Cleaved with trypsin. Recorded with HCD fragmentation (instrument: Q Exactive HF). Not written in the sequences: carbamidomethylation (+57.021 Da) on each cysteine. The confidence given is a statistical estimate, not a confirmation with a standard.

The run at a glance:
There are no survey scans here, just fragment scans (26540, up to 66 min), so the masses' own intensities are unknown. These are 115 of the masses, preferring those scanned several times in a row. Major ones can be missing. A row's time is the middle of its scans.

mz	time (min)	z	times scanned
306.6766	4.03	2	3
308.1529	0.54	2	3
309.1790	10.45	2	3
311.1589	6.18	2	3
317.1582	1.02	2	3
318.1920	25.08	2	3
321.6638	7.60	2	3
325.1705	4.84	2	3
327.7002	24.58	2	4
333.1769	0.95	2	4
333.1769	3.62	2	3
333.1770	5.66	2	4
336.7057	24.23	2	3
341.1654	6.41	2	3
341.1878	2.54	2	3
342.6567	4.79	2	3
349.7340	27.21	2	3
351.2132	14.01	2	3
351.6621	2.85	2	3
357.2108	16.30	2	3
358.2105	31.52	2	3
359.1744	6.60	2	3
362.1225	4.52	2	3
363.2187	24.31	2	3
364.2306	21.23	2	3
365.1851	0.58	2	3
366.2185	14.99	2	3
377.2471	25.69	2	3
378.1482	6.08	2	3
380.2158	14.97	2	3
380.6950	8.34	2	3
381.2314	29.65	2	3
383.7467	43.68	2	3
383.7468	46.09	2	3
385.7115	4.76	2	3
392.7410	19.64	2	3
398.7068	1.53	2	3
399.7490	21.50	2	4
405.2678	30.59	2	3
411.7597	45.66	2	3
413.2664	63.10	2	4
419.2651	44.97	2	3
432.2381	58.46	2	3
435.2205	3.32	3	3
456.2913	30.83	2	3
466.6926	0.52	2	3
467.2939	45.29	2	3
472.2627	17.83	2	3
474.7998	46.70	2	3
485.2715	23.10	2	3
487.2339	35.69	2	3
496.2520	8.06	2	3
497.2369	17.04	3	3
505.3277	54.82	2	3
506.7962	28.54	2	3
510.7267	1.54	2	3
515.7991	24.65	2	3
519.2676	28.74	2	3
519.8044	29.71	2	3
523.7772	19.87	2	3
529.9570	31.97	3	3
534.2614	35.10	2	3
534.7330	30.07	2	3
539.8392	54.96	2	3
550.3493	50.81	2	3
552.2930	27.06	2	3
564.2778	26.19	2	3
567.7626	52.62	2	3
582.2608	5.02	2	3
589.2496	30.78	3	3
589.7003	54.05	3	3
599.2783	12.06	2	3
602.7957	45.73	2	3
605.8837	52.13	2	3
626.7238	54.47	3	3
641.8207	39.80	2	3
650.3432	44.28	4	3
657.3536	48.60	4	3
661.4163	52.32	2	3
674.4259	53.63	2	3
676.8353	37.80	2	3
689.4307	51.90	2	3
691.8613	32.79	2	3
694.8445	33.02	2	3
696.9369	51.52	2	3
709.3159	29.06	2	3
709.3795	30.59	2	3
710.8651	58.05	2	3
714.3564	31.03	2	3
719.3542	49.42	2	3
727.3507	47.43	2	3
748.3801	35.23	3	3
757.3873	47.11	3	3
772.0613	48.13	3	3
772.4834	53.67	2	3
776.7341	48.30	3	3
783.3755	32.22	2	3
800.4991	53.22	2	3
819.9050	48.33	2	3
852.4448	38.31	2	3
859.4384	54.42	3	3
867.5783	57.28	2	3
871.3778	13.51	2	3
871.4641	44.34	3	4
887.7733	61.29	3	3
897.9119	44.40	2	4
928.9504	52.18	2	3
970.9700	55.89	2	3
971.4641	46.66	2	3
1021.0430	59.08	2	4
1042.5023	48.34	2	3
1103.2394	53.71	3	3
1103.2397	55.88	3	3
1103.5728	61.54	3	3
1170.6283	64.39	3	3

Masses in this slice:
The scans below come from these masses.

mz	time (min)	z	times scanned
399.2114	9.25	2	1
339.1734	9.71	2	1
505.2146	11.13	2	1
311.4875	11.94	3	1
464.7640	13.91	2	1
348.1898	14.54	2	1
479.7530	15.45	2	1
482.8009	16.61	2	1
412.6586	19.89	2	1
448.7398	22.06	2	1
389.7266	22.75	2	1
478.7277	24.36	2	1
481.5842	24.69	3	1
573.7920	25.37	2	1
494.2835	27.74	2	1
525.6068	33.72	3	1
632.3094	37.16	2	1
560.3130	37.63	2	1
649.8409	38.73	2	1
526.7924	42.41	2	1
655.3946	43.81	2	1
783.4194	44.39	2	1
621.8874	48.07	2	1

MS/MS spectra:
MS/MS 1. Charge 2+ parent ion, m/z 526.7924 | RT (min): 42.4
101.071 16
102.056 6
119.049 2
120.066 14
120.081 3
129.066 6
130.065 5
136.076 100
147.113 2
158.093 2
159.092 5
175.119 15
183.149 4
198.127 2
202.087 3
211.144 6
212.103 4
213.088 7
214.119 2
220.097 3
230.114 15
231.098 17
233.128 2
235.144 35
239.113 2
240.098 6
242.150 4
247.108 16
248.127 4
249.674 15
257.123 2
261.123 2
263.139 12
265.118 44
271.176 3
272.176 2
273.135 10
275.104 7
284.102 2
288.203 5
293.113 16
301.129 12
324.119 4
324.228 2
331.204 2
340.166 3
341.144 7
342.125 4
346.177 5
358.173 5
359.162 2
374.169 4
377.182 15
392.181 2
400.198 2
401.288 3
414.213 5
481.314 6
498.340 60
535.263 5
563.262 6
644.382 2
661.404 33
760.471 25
Peptide call: EYVYPLLR, almost certain
Fragment matches: 136.076 -> immonium Y, 498.340 -> y4, 265.118 -> a2, 235.144 -> int. YV-CO, 661.404 -> y5, 760.471 -> y6, 293.113 -> b2, 175.119 -> y1, 249.674 -> y4(2+), 263.139 -> int. YV, 275.104 -> b2-H2O, 102.056 -> a1, 481.314 -> y4-NH3, 211.144 -> int. PL, 288.203 -> y2, 183.149 -> int. PL-CO, 374.169 -> b3-H2O, 401.288 -> y3, 271.176 -> y2-NH3, 331.204 -> y5(2+), 158.093 -> y1-NH3, 233.128 -> int. YP-CO, 392.181 -> b3, 644.382 -> y5-NH3, 261.123 -> int. YP, 324.228 -> int. PLL

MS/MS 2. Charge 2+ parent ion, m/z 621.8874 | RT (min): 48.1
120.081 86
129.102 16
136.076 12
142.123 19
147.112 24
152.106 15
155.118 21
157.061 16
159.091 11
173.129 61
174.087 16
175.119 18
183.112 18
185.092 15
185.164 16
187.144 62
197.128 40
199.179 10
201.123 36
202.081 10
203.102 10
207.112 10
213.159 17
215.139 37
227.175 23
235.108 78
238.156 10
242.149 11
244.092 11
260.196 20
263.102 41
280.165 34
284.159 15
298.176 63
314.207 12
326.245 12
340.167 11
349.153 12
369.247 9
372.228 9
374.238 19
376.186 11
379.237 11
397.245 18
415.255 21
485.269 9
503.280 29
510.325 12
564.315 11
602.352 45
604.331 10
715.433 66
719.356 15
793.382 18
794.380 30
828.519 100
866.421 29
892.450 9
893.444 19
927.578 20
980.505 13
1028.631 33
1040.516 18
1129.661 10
Peptide call: LTTVLLVENLK, almost certain
Fragment matches: 828.519 -> y7, 715.433 -> y6, 298.176 -> b3-H2O, 187.144 -> a2, 173.129 -> int. TV-CO, 602.352 -> y5, 197.128 -> b2-H2O, 215.139 -> b2, 201.123 -> int. TV, 1028.631 -> y9, 503.280 -> y4, 147.112 -> y1, 227.175 -> int. LL, 415.255 -> b4, 927.578 -> y8, 260.196 -> y2, 374.238 -> y3, 397.245 -> b4-H2O, 183.112 -> int. TV-H2O, 213.159 -> int. VL, 185.164 -> int. VL-CO, 129.102 -> y1-H2O, 185.092 -> int. TT-H2O, 326.245 -> int. VLL, 510.325 -> b5-H2O, 314.207 -> int. TVL, 244.092 -> int. EN, 199.179 -> int. LL-CO, 203.102 -> int. TT, 485.269 -> y4-H2O

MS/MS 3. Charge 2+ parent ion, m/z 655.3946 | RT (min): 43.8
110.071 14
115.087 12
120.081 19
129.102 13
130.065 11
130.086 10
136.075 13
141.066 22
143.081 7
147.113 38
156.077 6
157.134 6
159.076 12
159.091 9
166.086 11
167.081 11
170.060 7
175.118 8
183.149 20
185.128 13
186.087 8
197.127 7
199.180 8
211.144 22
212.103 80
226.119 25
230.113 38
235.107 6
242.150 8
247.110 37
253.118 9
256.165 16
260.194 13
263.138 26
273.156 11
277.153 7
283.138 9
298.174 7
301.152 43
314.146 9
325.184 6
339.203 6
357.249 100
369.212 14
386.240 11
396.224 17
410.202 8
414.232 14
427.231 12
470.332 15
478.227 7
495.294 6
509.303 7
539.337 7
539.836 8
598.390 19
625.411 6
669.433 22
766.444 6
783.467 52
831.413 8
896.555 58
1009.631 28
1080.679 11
Peptide call: GTAALLNAGALPIK, almost certain
Fragment matches: 357.249 -> y3, 212.103 -> b3-H2O, 896.555 -> y9, 783.467 -> y8, 301.152 -> b4, 230.113 -> b3, 147.113 -> y1, 1009.631 -> y10, 141.066 -> b2-H2O, 211.144 -> int. LP, 669.433 -> y7, 183.149 -> int. LP-CO, 598.390 -> y6, 396.224 -> b5-H2O, 256.165 -> int. AAL, 470.332 -> y4, 414.232 -> b5, 129.102 -> y1-H2O, 185.128 -> int. AL, 260.194 -> y2, 115.087 -> int. AA-CO, 159.076 -> b2, 386.240 -> a5, 1080.679 -> y11, 273.156 -> a4, 130.086 -> y1-NH3, 283.138 -> b4-H2O, 314.146 -> int. NAGA, 186.087 -> int. NA, 242.150 -> int. GAL, 509.303 -> b6-H2O, 143.081 -> int. AA, 157.134 -> int. AL-CO, 339.203 -> int. GALP, 766.444 -> y8-NH3

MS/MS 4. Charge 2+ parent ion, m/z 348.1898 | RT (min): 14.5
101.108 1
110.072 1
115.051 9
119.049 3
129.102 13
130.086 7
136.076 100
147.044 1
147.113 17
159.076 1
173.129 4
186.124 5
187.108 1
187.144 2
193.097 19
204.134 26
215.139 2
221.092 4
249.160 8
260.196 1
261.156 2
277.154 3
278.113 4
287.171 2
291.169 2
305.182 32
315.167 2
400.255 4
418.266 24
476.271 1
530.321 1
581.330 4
Peptide call: GGYLTGK, almost certain
Fragment matches: 136.076 -> immonium Y, 305.182 -> y3, 204.134 -> y2, 418.266 -> y4, 193.097 -> int. GY-CO, 147.113 -> y1, 129.102 -> y1-H2O, 115.051 -> b2, 249.160 -> int. YL-CO, 130.086 -> y1-NH3, 186.124 -> y2-H2O, 581.330 -> y5, 400.255 -> y4-H2O, 278.113 -> b3, 221.092 -> int. GY, 277.154 -> int. YL, 291.169 -> y5(2+), 287.171 -> y3-H2O, 187.144 -> int. LT-CO, 215.139 -> int. LT, 187.108 -> y2-NH3, 101.108 -> immonium K, 159.076 -> int. TG

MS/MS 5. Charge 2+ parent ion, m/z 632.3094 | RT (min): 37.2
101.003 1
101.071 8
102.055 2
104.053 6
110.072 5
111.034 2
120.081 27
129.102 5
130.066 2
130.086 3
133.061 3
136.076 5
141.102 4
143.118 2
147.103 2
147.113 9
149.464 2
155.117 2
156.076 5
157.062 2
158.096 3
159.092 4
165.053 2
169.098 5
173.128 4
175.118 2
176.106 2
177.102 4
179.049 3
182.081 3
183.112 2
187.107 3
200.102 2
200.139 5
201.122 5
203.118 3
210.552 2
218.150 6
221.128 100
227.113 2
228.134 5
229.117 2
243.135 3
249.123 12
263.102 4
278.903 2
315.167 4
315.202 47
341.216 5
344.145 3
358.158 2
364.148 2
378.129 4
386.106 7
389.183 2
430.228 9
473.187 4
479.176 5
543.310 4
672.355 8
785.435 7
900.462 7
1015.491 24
Peptide call: TFDDIEIDPAK, almost certain
Fragment matches: 221.128 -> a2, 315.202 -> y3, 120.081 -> immonium F, 1015.491 -> y9, 249.123 -> b2, 147.113 -> y1, 430.228 -> y4, 672.355 -> y6, 900.462 -> y8, 785.435 -> y7, 218.150 -> y2, 129.102 -> y1-H2O, 201.122 -> y2-NH3, 479.176 -> b4, 169.098 -> int. PA, 200.139 -> y2-H2O, 141.102 -> int. PA-CO, 473.187 -> int. DDIE, 378.129 -> int. FDD, 543.310 -> y5, 263.102 -> int. FD, 130.086 -> y1-NH3, 344.145 -> int. DDI, 243.135 -> int. IE, 229.117 -> int. DI, 358.158 -> int. DIE, 364.148 -> b3, 102.055 -> immonium E

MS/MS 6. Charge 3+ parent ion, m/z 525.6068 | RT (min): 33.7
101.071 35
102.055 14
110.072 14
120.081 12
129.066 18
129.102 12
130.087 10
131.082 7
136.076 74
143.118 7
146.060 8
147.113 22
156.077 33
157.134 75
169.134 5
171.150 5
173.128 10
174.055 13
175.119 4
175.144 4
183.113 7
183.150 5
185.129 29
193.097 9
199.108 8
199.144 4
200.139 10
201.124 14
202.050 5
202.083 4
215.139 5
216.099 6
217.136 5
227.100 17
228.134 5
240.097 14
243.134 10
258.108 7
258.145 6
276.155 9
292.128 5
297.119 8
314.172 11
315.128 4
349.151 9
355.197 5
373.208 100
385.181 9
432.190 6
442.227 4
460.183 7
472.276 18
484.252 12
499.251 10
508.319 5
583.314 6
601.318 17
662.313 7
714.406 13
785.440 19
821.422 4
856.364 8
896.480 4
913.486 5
Peptide call: AIEQGYQALEVPEK, almost certain
Fragment matches: 373.208 -> y3, 157.134 -> a2, 136.076 -> immonium Y, 101.071 -> immonium Q, 185.129 -> b2, 147.113 -> y1, 785.440 -> y7, 472.276 -> y4, 601.318 -> y5, 240.097 -> int. EQ-H2O, 102.055 -> immonium E, 714.406 -> y6, 129.102 -> y1-H2O, 314.172 -> b3, 243.134 -> int. IE, 130.087 -> y1-NH3, 499.251 -> b5, 276.155 -> y2, 349.151 -> int. QGY, 297.119 -> int. EQG-H2O, 662.313 -> b6, 258.108 -> int. EQ, 258.145 -> y2-H2O, 583.314 -> y5-H2O, 292.128 -> int. YQ, 355.197 -> y3-H2O, 215.139 -> int. IE-CO, 315.128 -> int. EQG, 896.480 -> y8-NH3, 442.227 -> b4

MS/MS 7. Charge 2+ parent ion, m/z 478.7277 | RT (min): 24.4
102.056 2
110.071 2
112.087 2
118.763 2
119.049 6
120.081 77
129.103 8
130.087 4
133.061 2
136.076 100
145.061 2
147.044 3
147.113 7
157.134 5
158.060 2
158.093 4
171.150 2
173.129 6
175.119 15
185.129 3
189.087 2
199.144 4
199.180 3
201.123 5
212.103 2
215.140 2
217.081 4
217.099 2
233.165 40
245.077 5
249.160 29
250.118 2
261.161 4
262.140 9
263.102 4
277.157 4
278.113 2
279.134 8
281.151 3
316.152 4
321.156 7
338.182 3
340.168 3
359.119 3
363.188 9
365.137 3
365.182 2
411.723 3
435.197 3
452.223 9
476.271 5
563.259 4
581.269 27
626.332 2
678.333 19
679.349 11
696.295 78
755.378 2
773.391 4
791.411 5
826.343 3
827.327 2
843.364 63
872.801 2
Peptide call: IFDENYR, almost certain
Fragment matches: 136.076 -> immonium Y, 696.295 -> y5, 120.081 -> immonium F, 843.364 -> y6, 233.165 -> a2, 581.269 -> y4, 175.119 -> y1, 452.223 -> y3, 321.156 -> y2-NH3, 245.077 -> int. DE, 158.093 -> y1-NH3, 261.161 -> b2, 563.259 -> y4-H2O, 263.102 -> int. FD, 217.081 -> int. DE-CO, 826.343 -> y6-NH3, 338.182 -> y2, 435.197 -> y3-NH3, 359.119 -> int. DEN, 250.118 -> int. NY-CO, 278.113 -> int. NY, 112.087 -> immonium R-NH3, 102.056 -> immonium E

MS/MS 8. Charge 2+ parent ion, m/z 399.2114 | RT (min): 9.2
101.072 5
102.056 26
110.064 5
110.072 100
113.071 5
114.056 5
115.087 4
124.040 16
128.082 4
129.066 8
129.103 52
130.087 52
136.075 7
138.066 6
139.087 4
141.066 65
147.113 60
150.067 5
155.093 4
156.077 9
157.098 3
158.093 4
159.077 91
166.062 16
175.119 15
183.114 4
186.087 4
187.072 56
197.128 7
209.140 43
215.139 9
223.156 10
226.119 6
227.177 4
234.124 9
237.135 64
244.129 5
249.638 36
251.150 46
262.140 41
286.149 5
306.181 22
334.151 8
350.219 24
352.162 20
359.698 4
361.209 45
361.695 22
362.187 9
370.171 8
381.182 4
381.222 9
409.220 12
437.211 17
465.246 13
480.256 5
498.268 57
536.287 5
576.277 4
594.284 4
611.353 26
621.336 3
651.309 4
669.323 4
Peptide call: GEIHVDK, almost certain
Fragment matches: 110.072 -> immonium H, 159.077 -> a2, 237.135 -> int. HV, 147.113 -> y1, 498.268 -> y4, 187.072 -> b2, 129.103 -> y1-H2O, 130.087 -> y1-NH3, 251.150 -> int. IH, 361.209 -> y3, 209.140 -> int. HV-CO, 262.140 -> y2, 249.638 -> y4(2+), 611.353 -> y5, 102.056 -> immonium E, 350.219 -> int. IHV, 361.695 -> y6-H2O(2+), 306.181 -> y5(2+), 352.162 -> int. HVD, 437.211 -> b4, 465.246 -> int. IHVD, 409.220 -> a4, 223.156 -> int. IH-CO, 362.187 -> y6-NH3(2+), 480.256 -> y4-H2O, 536.287 -> b5, 244.129 -> y2-H2O, 651.309 -> b6

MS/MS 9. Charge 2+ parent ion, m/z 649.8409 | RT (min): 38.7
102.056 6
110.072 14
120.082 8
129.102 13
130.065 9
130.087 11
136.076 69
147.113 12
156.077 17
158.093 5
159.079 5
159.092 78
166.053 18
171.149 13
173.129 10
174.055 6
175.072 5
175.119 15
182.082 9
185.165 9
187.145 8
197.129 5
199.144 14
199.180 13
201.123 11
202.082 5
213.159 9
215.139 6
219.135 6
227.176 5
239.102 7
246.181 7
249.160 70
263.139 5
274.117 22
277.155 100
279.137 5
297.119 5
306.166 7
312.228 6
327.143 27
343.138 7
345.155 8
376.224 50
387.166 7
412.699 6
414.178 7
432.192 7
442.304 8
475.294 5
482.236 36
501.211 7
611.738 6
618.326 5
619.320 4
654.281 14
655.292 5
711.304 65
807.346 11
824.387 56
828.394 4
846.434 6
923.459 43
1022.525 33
Peptide call: YLVVIGGDGSYR, almost certain
Fragment matches: 277.155 -> b2, 249.160 -> a2, 136.076 -> immonium Y, 711.304 -> y7, 824.387 -> y8, 376.224 -> b3, 923.459 -> y9, 482.236 -> y4, 1022.525 -> y10, 175.119 -> y1, 654.281 -> y6, 199.144 -> int. VV, 171.149 -> int. VV-CO, 213.159 -> int. LV, 185.165 -> int. LV-CO, 412.699 -> y8(2+), 312.228 -> int. LVV, 475.294 -> b4, 158.093 -> y1-NH3

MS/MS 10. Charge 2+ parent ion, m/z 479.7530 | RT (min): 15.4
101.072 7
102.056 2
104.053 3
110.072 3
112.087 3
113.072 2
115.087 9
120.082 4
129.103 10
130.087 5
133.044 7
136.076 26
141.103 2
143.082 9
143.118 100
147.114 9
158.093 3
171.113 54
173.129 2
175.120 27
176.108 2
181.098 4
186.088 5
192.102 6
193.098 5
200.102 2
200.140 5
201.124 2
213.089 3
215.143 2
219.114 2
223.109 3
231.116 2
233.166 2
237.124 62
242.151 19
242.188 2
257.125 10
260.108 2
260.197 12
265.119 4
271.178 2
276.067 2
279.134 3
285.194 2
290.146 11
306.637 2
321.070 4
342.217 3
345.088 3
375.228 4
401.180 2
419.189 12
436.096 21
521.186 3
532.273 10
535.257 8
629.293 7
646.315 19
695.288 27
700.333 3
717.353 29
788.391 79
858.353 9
Peptide call: AVAANIEDR, almost certain
Fragment matches: 143.118 -> a2, 788.391 -> y7, 171.113 -> b2, 717.353 -> y6, 175.120 -> y1, 646.315 -> y5, 242.151 -> b3, 419.189 -> y3, 290.146 -> y2, 532.273 -> y4, 257.125 -> int. AAN, 143.082 -> int. AA, 115.087 -> int. AA-CO, 629.293 -> y5-NH3, 186.088 -> int. AN, 158.093 -> y1-NH3, 700.333 -> y6-NH3, 112.087 -> immonium R-NH3, 102.056 -> immonium E, 401.180 -> y3-H2O

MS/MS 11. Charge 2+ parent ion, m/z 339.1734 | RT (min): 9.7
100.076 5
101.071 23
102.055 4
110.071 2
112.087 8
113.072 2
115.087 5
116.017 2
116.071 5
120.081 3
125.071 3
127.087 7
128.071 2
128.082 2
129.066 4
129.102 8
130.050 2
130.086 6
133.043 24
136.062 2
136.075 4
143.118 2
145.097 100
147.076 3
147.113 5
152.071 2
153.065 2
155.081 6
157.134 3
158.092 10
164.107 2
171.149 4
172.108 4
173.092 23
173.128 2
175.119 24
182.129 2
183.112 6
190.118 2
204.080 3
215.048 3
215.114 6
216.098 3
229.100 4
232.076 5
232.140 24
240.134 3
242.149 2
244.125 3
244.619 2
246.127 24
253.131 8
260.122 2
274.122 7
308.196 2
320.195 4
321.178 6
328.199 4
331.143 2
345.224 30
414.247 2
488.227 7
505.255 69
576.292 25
Peptide call: TAAGMAR, highly likely
Fragment matches: 145.097 -> a2, 505.255 -> y5, 576.292 -> y6, 175.119 -> y1, 101.071 -> int. AG-CO, 173.092 -> b2, 158.092 -> y1-NH3, 253.131 -> y5(2+), 112.087 -> immonium R-NH3, 488.227 -> y5-NH3, 155.081 -> b2-H2O, 129.066 -> int. AG, 331.143 -> int. AAGM, 244.619 -> y5-NH3(2+)

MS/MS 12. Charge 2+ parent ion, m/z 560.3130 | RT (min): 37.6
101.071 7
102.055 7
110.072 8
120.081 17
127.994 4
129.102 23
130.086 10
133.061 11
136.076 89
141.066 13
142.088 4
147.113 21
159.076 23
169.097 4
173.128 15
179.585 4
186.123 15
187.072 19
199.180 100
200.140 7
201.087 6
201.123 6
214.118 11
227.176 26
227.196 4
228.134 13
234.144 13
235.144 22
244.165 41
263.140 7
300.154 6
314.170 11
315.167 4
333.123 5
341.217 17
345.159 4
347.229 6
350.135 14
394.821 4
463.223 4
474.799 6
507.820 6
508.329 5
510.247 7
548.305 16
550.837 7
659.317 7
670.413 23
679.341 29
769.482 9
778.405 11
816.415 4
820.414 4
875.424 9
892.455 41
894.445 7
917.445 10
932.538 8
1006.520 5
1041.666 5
Peptide call: LINVMSNLSK via the M+1 peak, highly likely
Fragment matches: 199.180 -> a2, 892.455 -> y8, 679.341 -> y6, 227.176 -> b2, 129.102 -> y1-H2O, 147.113 -> y1, 341.217 -> b3, 548.305 -> y5, 234.144 -> y2, 778.405 -> y7, 130.086 -> y1-NH3, 875.424 -> y8-NH3, 347.229 -> y3, 333.123 -> int. MSN, 315.167 -> int. SNL, 345.159 -> int. NVM

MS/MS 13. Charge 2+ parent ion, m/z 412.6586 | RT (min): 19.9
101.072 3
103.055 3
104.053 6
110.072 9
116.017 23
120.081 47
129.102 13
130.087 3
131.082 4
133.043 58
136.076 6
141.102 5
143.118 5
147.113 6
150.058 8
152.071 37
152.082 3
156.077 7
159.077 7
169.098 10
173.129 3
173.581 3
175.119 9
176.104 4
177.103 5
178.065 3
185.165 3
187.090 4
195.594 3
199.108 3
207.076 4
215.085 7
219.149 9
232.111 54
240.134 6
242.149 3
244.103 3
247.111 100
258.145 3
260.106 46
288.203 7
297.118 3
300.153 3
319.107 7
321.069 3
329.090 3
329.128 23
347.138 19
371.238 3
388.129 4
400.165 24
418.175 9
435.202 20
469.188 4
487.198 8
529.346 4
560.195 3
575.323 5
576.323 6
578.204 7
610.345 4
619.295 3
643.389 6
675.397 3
Peptide call: CVSACPM, highly likely
Fragment matches: 247.111 -> y2, 133.043 -> a1, 232.111 -> a2, 260.106 -> b2, 400.165 -> b4-H2O, 329.128 -> b3-H2O, 347.138 -> b3, 418.175 -> b4, 150.058 -> y1, 578.204 -> b5, 159.077 -> int. SA, 319.107 -> int. SAC, 104.053 -> immonium M, 240.134 -> int. VSA-H2O, 131.082 -> int. SA-CO, 560.195 -> b5-H2O, 258.145 -> int. VSA

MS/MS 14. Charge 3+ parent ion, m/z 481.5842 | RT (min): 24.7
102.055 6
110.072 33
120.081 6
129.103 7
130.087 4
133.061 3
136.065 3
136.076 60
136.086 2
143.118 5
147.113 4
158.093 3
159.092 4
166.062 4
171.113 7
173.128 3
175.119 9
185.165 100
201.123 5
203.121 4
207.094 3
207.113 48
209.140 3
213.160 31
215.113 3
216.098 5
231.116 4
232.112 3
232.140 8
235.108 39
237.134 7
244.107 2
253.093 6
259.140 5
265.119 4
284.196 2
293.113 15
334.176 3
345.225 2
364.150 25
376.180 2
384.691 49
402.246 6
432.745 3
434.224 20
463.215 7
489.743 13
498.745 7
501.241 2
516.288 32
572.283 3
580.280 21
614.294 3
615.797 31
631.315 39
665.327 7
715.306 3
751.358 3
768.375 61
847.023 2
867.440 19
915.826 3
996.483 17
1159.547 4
Peptide call: IVAYEVHDNGIGR, almost certain
Fragment matches: 185.165 -> a2, 768.375 -> y7, 136.076 -> immonium Y, 384.691 -> y7(2+), 207.113 -> int. AY-CO, 235.108 -> int. AY, 631.315 -> y6, 110.072 -> immonium H, 516.288 -> y5, 615.797 -> y11(2+), 213.160 -> b2, 364.150 -> int. AYE, 580.280 -> y10(2+), 434.224 -> y8(2+), 867.440 -> y8, 996.483 -> y9, 293.113 -> int. YE, 489.743 -> y9-H2O(2+), 175.119 -> y1, 232.140 -> y2, 463.215 -> int. VAYE, 498.745 -> y9(2+), 665.327 -> y12(2+), 171.113 -> int. VA, 237.134 -> int. VH, 102.055 -> immonium E, 253.093 -> int. HD, 402.246 -> y4, 143.118 -> int. VA-CO, 265.119 -> int. YE-CO, 1159.547 -> y10, 334.176 -> int. VAY, 209.140 -> int. VH-CO, 215.113 -> y2-NH3, 158.093 -> y1-NH3, 614.294 -> y6-NH3, 345.225 -> y3, 284.196 -> b3, 376.180 -> y7-NH3(2+)

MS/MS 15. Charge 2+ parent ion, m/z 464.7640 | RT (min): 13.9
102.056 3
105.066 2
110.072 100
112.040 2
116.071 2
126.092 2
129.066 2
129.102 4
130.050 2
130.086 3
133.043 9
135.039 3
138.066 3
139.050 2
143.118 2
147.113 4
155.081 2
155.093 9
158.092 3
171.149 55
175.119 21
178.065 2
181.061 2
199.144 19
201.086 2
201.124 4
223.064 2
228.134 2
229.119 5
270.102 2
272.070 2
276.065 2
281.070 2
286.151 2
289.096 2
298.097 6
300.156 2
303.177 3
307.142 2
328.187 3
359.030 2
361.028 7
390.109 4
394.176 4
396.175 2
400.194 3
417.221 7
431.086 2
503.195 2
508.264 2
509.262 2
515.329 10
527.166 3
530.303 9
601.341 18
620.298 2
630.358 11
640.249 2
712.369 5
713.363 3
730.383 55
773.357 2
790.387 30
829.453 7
Peptide call: VVEAINQR, almost certain
Fragment matches: 171.149 -> a2, 730.383 -> y6, 175.119 -> y1, 199.144 -> b2, 601.341 -> y5, 530.303 -> y4, 417.221 -> y3, 829.453 -> y7, 229.119 -> int. VE, 712.369 -> y6-H2O, 201.124 -> int. VE-CO, 158.092 -> y1-NH3, 400.194 -> y3-NH3, 102.056 -> immonium E, 328.187 -> b3, 713.363 -> y6-NH3, 303.177 -> y2, 228.134 -> int. IN, 201.086 -> int. EA, 286.151 -> y2-NH3, 300.156 -> int. VEA

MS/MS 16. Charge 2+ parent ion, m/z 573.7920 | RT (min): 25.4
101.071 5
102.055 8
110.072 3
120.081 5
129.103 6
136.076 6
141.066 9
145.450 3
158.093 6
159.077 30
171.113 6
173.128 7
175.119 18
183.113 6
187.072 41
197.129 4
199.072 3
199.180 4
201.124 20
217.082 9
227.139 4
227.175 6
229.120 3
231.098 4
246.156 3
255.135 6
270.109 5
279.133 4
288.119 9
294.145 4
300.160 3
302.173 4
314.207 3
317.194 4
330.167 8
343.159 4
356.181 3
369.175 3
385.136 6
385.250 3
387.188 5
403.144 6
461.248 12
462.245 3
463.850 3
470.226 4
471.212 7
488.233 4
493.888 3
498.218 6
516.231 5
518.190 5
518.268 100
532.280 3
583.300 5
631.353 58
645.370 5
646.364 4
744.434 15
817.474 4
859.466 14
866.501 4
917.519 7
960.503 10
Peptide call: GETDLLGGSAAR, almost certain
Fragment matches: 518.268 -> y6, 631.353 -> y7, 187.072 -> b2, 159.077 -> a2, 201.124 -> int. DL-CO, 175.119 -> y1, 744.434 -> y8, 859.466 -> y9, 461.248 -> y5, 288.119 -> b3, 217.082 -> int. TD, 102.055 -> immonium E, 330.167 -> int. TDL, 385.136 -> b4-H2O, 171.113 -> int. LG, 403.144 -> b4, 498.218 -> b5-H2O, 227.175 -> int. LL, 158.093 -> y1-NH3, 516.231 -> b5, 270.109 -> b3-H2O, 199.180 -> int. LL-CO, 488.233 -> a5, 231.098 -> int. ET, 317.194 -> y3, 199.072 -> int. TD-H2O, 229.120 -> int. DL, 246.156 -> y2

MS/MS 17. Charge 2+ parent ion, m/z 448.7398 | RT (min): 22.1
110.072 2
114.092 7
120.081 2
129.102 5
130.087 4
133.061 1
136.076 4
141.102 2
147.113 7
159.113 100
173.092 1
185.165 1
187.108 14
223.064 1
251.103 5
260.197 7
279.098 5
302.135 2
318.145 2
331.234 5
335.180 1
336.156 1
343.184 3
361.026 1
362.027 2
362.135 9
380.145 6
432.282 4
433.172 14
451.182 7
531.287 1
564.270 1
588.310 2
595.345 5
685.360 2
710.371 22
Peptide call: SVDYTAIK, almost certain
Fragment matches: 159.113 -> a2, 710.371 -> y6, 187.108 -> b2, 362.135 -> int. DYT-H2O, 147.113 -> y1, 451.182 -> int. DYTA, 260.197 -> y2, 380.145 -> int. DYT, 251.103 -> int. DY-CO, 595.345 -> y5, 279.098 -> int. DY, 129.102 -> y1-H2O, 331.234 -> y3, 136.076 -> immonium Y, 432.282 -> y4, 130.087 -> y1-NH3, 318.145 -> int. YTA-H2O, 302.135 -> b3, 173.092 -> int. TA, 336.156 -> int. YTA

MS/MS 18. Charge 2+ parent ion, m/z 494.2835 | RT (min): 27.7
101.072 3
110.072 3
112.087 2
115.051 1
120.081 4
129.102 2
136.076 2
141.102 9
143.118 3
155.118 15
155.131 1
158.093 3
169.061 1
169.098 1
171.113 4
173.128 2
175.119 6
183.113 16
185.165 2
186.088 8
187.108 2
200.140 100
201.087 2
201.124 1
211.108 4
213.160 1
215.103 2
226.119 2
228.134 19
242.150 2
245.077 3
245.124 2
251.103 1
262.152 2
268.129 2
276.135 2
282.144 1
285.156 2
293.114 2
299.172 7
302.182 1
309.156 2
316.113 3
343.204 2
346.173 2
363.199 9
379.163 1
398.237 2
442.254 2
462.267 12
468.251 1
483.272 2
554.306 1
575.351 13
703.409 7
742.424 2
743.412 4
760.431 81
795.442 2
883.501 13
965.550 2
Peptide call: NIGQLVTSR, almost certain
Fragment matches: 200.140 -> a2, 760.431 -> y7, 228.134 -> b2, 183.113 -> int. VT-H2O, 575.351 -> y5, 462.267 -> y4, 363.199 -> y3, 186.088 -> int. GQ, 703.409 -> y6, 299.172 -> int. IGQ, 175.119 -> y1, 743.412 -> y7-NH3, 171.113 -> int. IG, 211.108 -> b2-NH3, 143.118 -> int. IG-CO, 101.072 -> immonium Q, 158.093 -> y1-NH3, 262.152 -> y2, 346.173 -> y3-NH3, 398.237 -> int. GQLV, 268.129 -> b3-NH3, 795.442 -> b8-H2O, 343.204 -> y6-H2O(2+), 285.156 -> b3, 185.165 -> int. LV-CO, 245.124 -> y2-NH3, 242.150 -> int. QL, 742.424 -> y7-H2O, 173.128 -> int. VT-CO, 112.087 -> immonium R-NH3, 201.124 -> int. VT, 213.160 -> int. LV

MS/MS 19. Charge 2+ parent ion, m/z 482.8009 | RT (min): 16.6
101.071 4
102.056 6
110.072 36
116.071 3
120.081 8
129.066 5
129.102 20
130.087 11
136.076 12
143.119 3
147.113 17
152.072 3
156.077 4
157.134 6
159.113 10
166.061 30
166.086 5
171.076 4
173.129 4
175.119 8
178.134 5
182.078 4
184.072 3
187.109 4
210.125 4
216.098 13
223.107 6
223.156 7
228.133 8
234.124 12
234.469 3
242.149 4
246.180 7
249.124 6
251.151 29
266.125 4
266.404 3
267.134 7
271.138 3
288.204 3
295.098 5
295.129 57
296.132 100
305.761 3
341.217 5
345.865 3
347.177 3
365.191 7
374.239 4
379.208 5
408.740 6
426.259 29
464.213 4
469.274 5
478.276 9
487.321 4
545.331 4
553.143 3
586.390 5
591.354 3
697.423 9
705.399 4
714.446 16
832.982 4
Peptide call: IHQVIQVK, almost certain
Fragment matches: 110.072 -> immonium H, 251.151 -> b2, 426.259 -> y7(2+), 129.102 -> y1-H2O, 147.113 -> y1, 714.446 -> y6, 130.087 -> y1-NH3, 697.423 -> y6-NH3, 478.276 -> b4, 223.156 -> a2, 246.180 -> y2, 365.191 -> int. HQV, 586.390 -> y5, 469.274 -> int. QVIQ, 379.208 -> b3, 341.217 -> int. QVI, 101.071 -> immonium Q, 487.321 -> y4, 374.239 -> y3, 591.354 -> b5

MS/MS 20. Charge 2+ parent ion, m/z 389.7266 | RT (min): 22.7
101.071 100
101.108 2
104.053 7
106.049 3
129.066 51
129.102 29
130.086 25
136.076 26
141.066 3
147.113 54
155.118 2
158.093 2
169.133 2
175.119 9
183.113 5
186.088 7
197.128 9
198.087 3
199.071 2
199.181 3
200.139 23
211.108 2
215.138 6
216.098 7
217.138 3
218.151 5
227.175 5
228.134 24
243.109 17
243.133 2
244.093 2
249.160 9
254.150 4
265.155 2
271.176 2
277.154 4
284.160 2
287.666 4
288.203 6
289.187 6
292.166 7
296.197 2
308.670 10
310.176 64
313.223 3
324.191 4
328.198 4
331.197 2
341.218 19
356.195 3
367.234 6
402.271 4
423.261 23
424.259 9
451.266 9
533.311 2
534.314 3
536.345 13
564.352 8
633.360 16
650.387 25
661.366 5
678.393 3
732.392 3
Peptide call: GANLLYK, almost certain
Fragment matches: 101.071 -> a2, 310.176 -> y2, 147.113 -> y1, 129.066 -> b2, 129.102 -> y1-H2O, 136.076 -> immonium Y, 650.387 -> y5, 130.086 -> y1-NH3, 228.134 -> int. NL, 200.139 -> int. NL-CO, 423.261 -> y3, 341.218 -> int. NLL, 243.109 -> b3, 633.360 -> y5-NH3, 536.345 -> y4, 249.160 -> int. LY-CO, 451.266 -> b5-H2O, 292.166 -> y2-H2O, 186.088 -> int. AN, 227.175 -> int. LL, 277.154 -> int. LY, 328.198 -> a4, 199.181 -> int. LL-CO, 356.195 -> b4, 158.093 -> int. AN-CO, 101.108 -> immonium K

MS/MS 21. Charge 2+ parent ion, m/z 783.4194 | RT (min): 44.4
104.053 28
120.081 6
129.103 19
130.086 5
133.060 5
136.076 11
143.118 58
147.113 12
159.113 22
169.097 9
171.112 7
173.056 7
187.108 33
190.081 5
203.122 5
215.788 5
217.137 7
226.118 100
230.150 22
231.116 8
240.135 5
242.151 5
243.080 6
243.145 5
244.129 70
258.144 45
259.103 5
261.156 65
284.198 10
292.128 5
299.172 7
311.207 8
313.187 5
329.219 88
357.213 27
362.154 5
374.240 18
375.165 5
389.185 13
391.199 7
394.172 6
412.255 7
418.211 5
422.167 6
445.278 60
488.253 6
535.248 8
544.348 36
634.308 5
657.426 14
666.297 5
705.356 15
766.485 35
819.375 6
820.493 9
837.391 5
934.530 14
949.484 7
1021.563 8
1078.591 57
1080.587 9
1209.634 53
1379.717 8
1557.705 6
Peptide call: VSGIMGSNYIVAINK, almost certain
Fragment matches: 226.118 -> b3-H2O, 329.219 -> a4, 244.129 -> b3, 261.156 -> y2, 445.278 -> y4, 143.118 -> int. GI-CO, 1078.591 -> y10, 1209.634 -> y11, 258.144 -> int. SGI, 544.348 -> y5, 187.108 -> b2, 104.053 -> immonium M, 357.213 -> b4, 159.113 -> a2, 129.103 -> y1-H2O, 374.240 -> y3, 934.530 -> y8, 657.426 -> y6, 389.185 -> int. SGIM, 147.113 -> y1, 136.076 -> immonium Y, 284.198 -> int. IVA, 820.493 -> y7, 169.097 -> b2-H2O, 1021.563 -> y9, 391.199 -> int. NYI, 299.172 -> int. AIN, 171.112 -> int. GI, 488.253 -> b5, 422.167 -> int. GSNY, 240.135 -> int. SGI-H2O, 243.145 -> y2-H2O, 259.103 -> int. GSN, 130.086 -> y1-NH3

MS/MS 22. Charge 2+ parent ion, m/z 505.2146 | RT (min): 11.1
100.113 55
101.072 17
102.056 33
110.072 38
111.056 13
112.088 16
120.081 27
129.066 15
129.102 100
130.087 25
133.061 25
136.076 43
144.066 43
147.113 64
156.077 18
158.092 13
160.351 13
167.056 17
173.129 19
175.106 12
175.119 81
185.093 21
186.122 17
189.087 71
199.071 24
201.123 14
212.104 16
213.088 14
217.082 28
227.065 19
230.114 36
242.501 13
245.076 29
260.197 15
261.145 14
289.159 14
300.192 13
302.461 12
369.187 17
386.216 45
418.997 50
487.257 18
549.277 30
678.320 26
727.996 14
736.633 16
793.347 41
Peptide call: DTDEYPNR, almost certain
Fragment matches: 175.119 -> y1, 189.087 -> a2, 386.216 -> y3, 136.076 -> immonium Y, 793.347 -> y6, 102.056 -> immonium E, 549.277 -> y4, 217.082 -> b2, 678.320 -> y5, 199.071 -> b2-H2O, 369.187 -> y3-NH3, 112.088 -> immonium R-NH3, 289.159 -> y2, 158.092 -> y1-NH3

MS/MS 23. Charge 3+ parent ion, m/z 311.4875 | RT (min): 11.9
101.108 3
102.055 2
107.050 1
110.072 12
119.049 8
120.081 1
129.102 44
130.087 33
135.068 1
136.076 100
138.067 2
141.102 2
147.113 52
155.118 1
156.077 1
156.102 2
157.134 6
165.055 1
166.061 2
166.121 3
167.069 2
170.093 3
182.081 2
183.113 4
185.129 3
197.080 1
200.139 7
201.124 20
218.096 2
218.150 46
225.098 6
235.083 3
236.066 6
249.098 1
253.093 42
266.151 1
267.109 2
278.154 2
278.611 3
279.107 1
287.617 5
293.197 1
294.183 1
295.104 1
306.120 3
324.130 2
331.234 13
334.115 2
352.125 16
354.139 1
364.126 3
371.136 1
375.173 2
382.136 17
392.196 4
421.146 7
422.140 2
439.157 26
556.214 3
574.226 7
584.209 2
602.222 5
Peptide call: DHEGYLAK, almost certain
Fragment matches: 136.076 -> immonium Y, 147.113 -> y1, 218.150 -> y2, 129.102 -> y1-H2O, 253.093 -> b2, 130.087 -> y1-NH3, 439.157 -> b4, 201.124 -> y2-NH3, 382.136 -> b3, 331.234 -> y3, 110.072 -> immonium H, 574.226 -> a5, 421.146 -> b4-H2O, 200.139 -> y2-H2O, 225.098 -> a2, 157.134 -> int. LA-CO, 602.222 -> b5, 364.126 -> b3-H2O, 166.121 -> y3(2+), 235.083 -> b2-H2O, 306.120 -> int. HEG-H2O, 101.108 -> immonium K, 185.129 -> int. LA, 102.055 -> immonium E, 267.109 -> int. HE, 324.130 -> int. HEG, 584.209 -> b5-H2O, 354.139 -> a3, 249.098 -> int. HE-H2O

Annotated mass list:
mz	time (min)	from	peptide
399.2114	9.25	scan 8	GEIHVDK
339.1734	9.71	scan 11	TAAGMAR
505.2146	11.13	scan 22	DTDEYPNR
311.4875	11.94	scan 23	DHEGYLAK
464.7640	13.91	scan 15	VVEAINQR
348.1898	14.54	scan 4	GGYLTGK
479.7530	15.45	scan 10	AVAANIEDR
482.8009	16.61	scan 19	IHQVIQVK
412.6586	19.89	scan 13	CVSACPM
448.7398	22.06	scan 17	SVDYTAIK
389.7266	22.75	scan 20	GANLLYK
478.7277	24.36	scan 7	IFDENYR
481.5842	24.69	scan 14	IVAYEVHDNGIGR
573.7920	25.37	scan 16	GETDLLGGSAAR
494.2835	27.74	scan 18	NIGQLVTSR
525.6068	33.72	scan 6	AIEQGYQALEVPEK
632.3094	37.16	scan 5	TFDDIEIDPAK
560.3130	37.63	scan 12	LINVMSNLSK via the M+1 peak
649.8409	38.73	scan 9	YLVVIGGDGSYR
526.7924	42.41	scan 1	EYVYPLLR
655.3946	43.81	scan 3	GTAALLNAGALPIK
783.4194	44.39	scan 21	VSGIMGSNYIVAINK
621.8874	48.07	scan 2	LTTVLLVENLK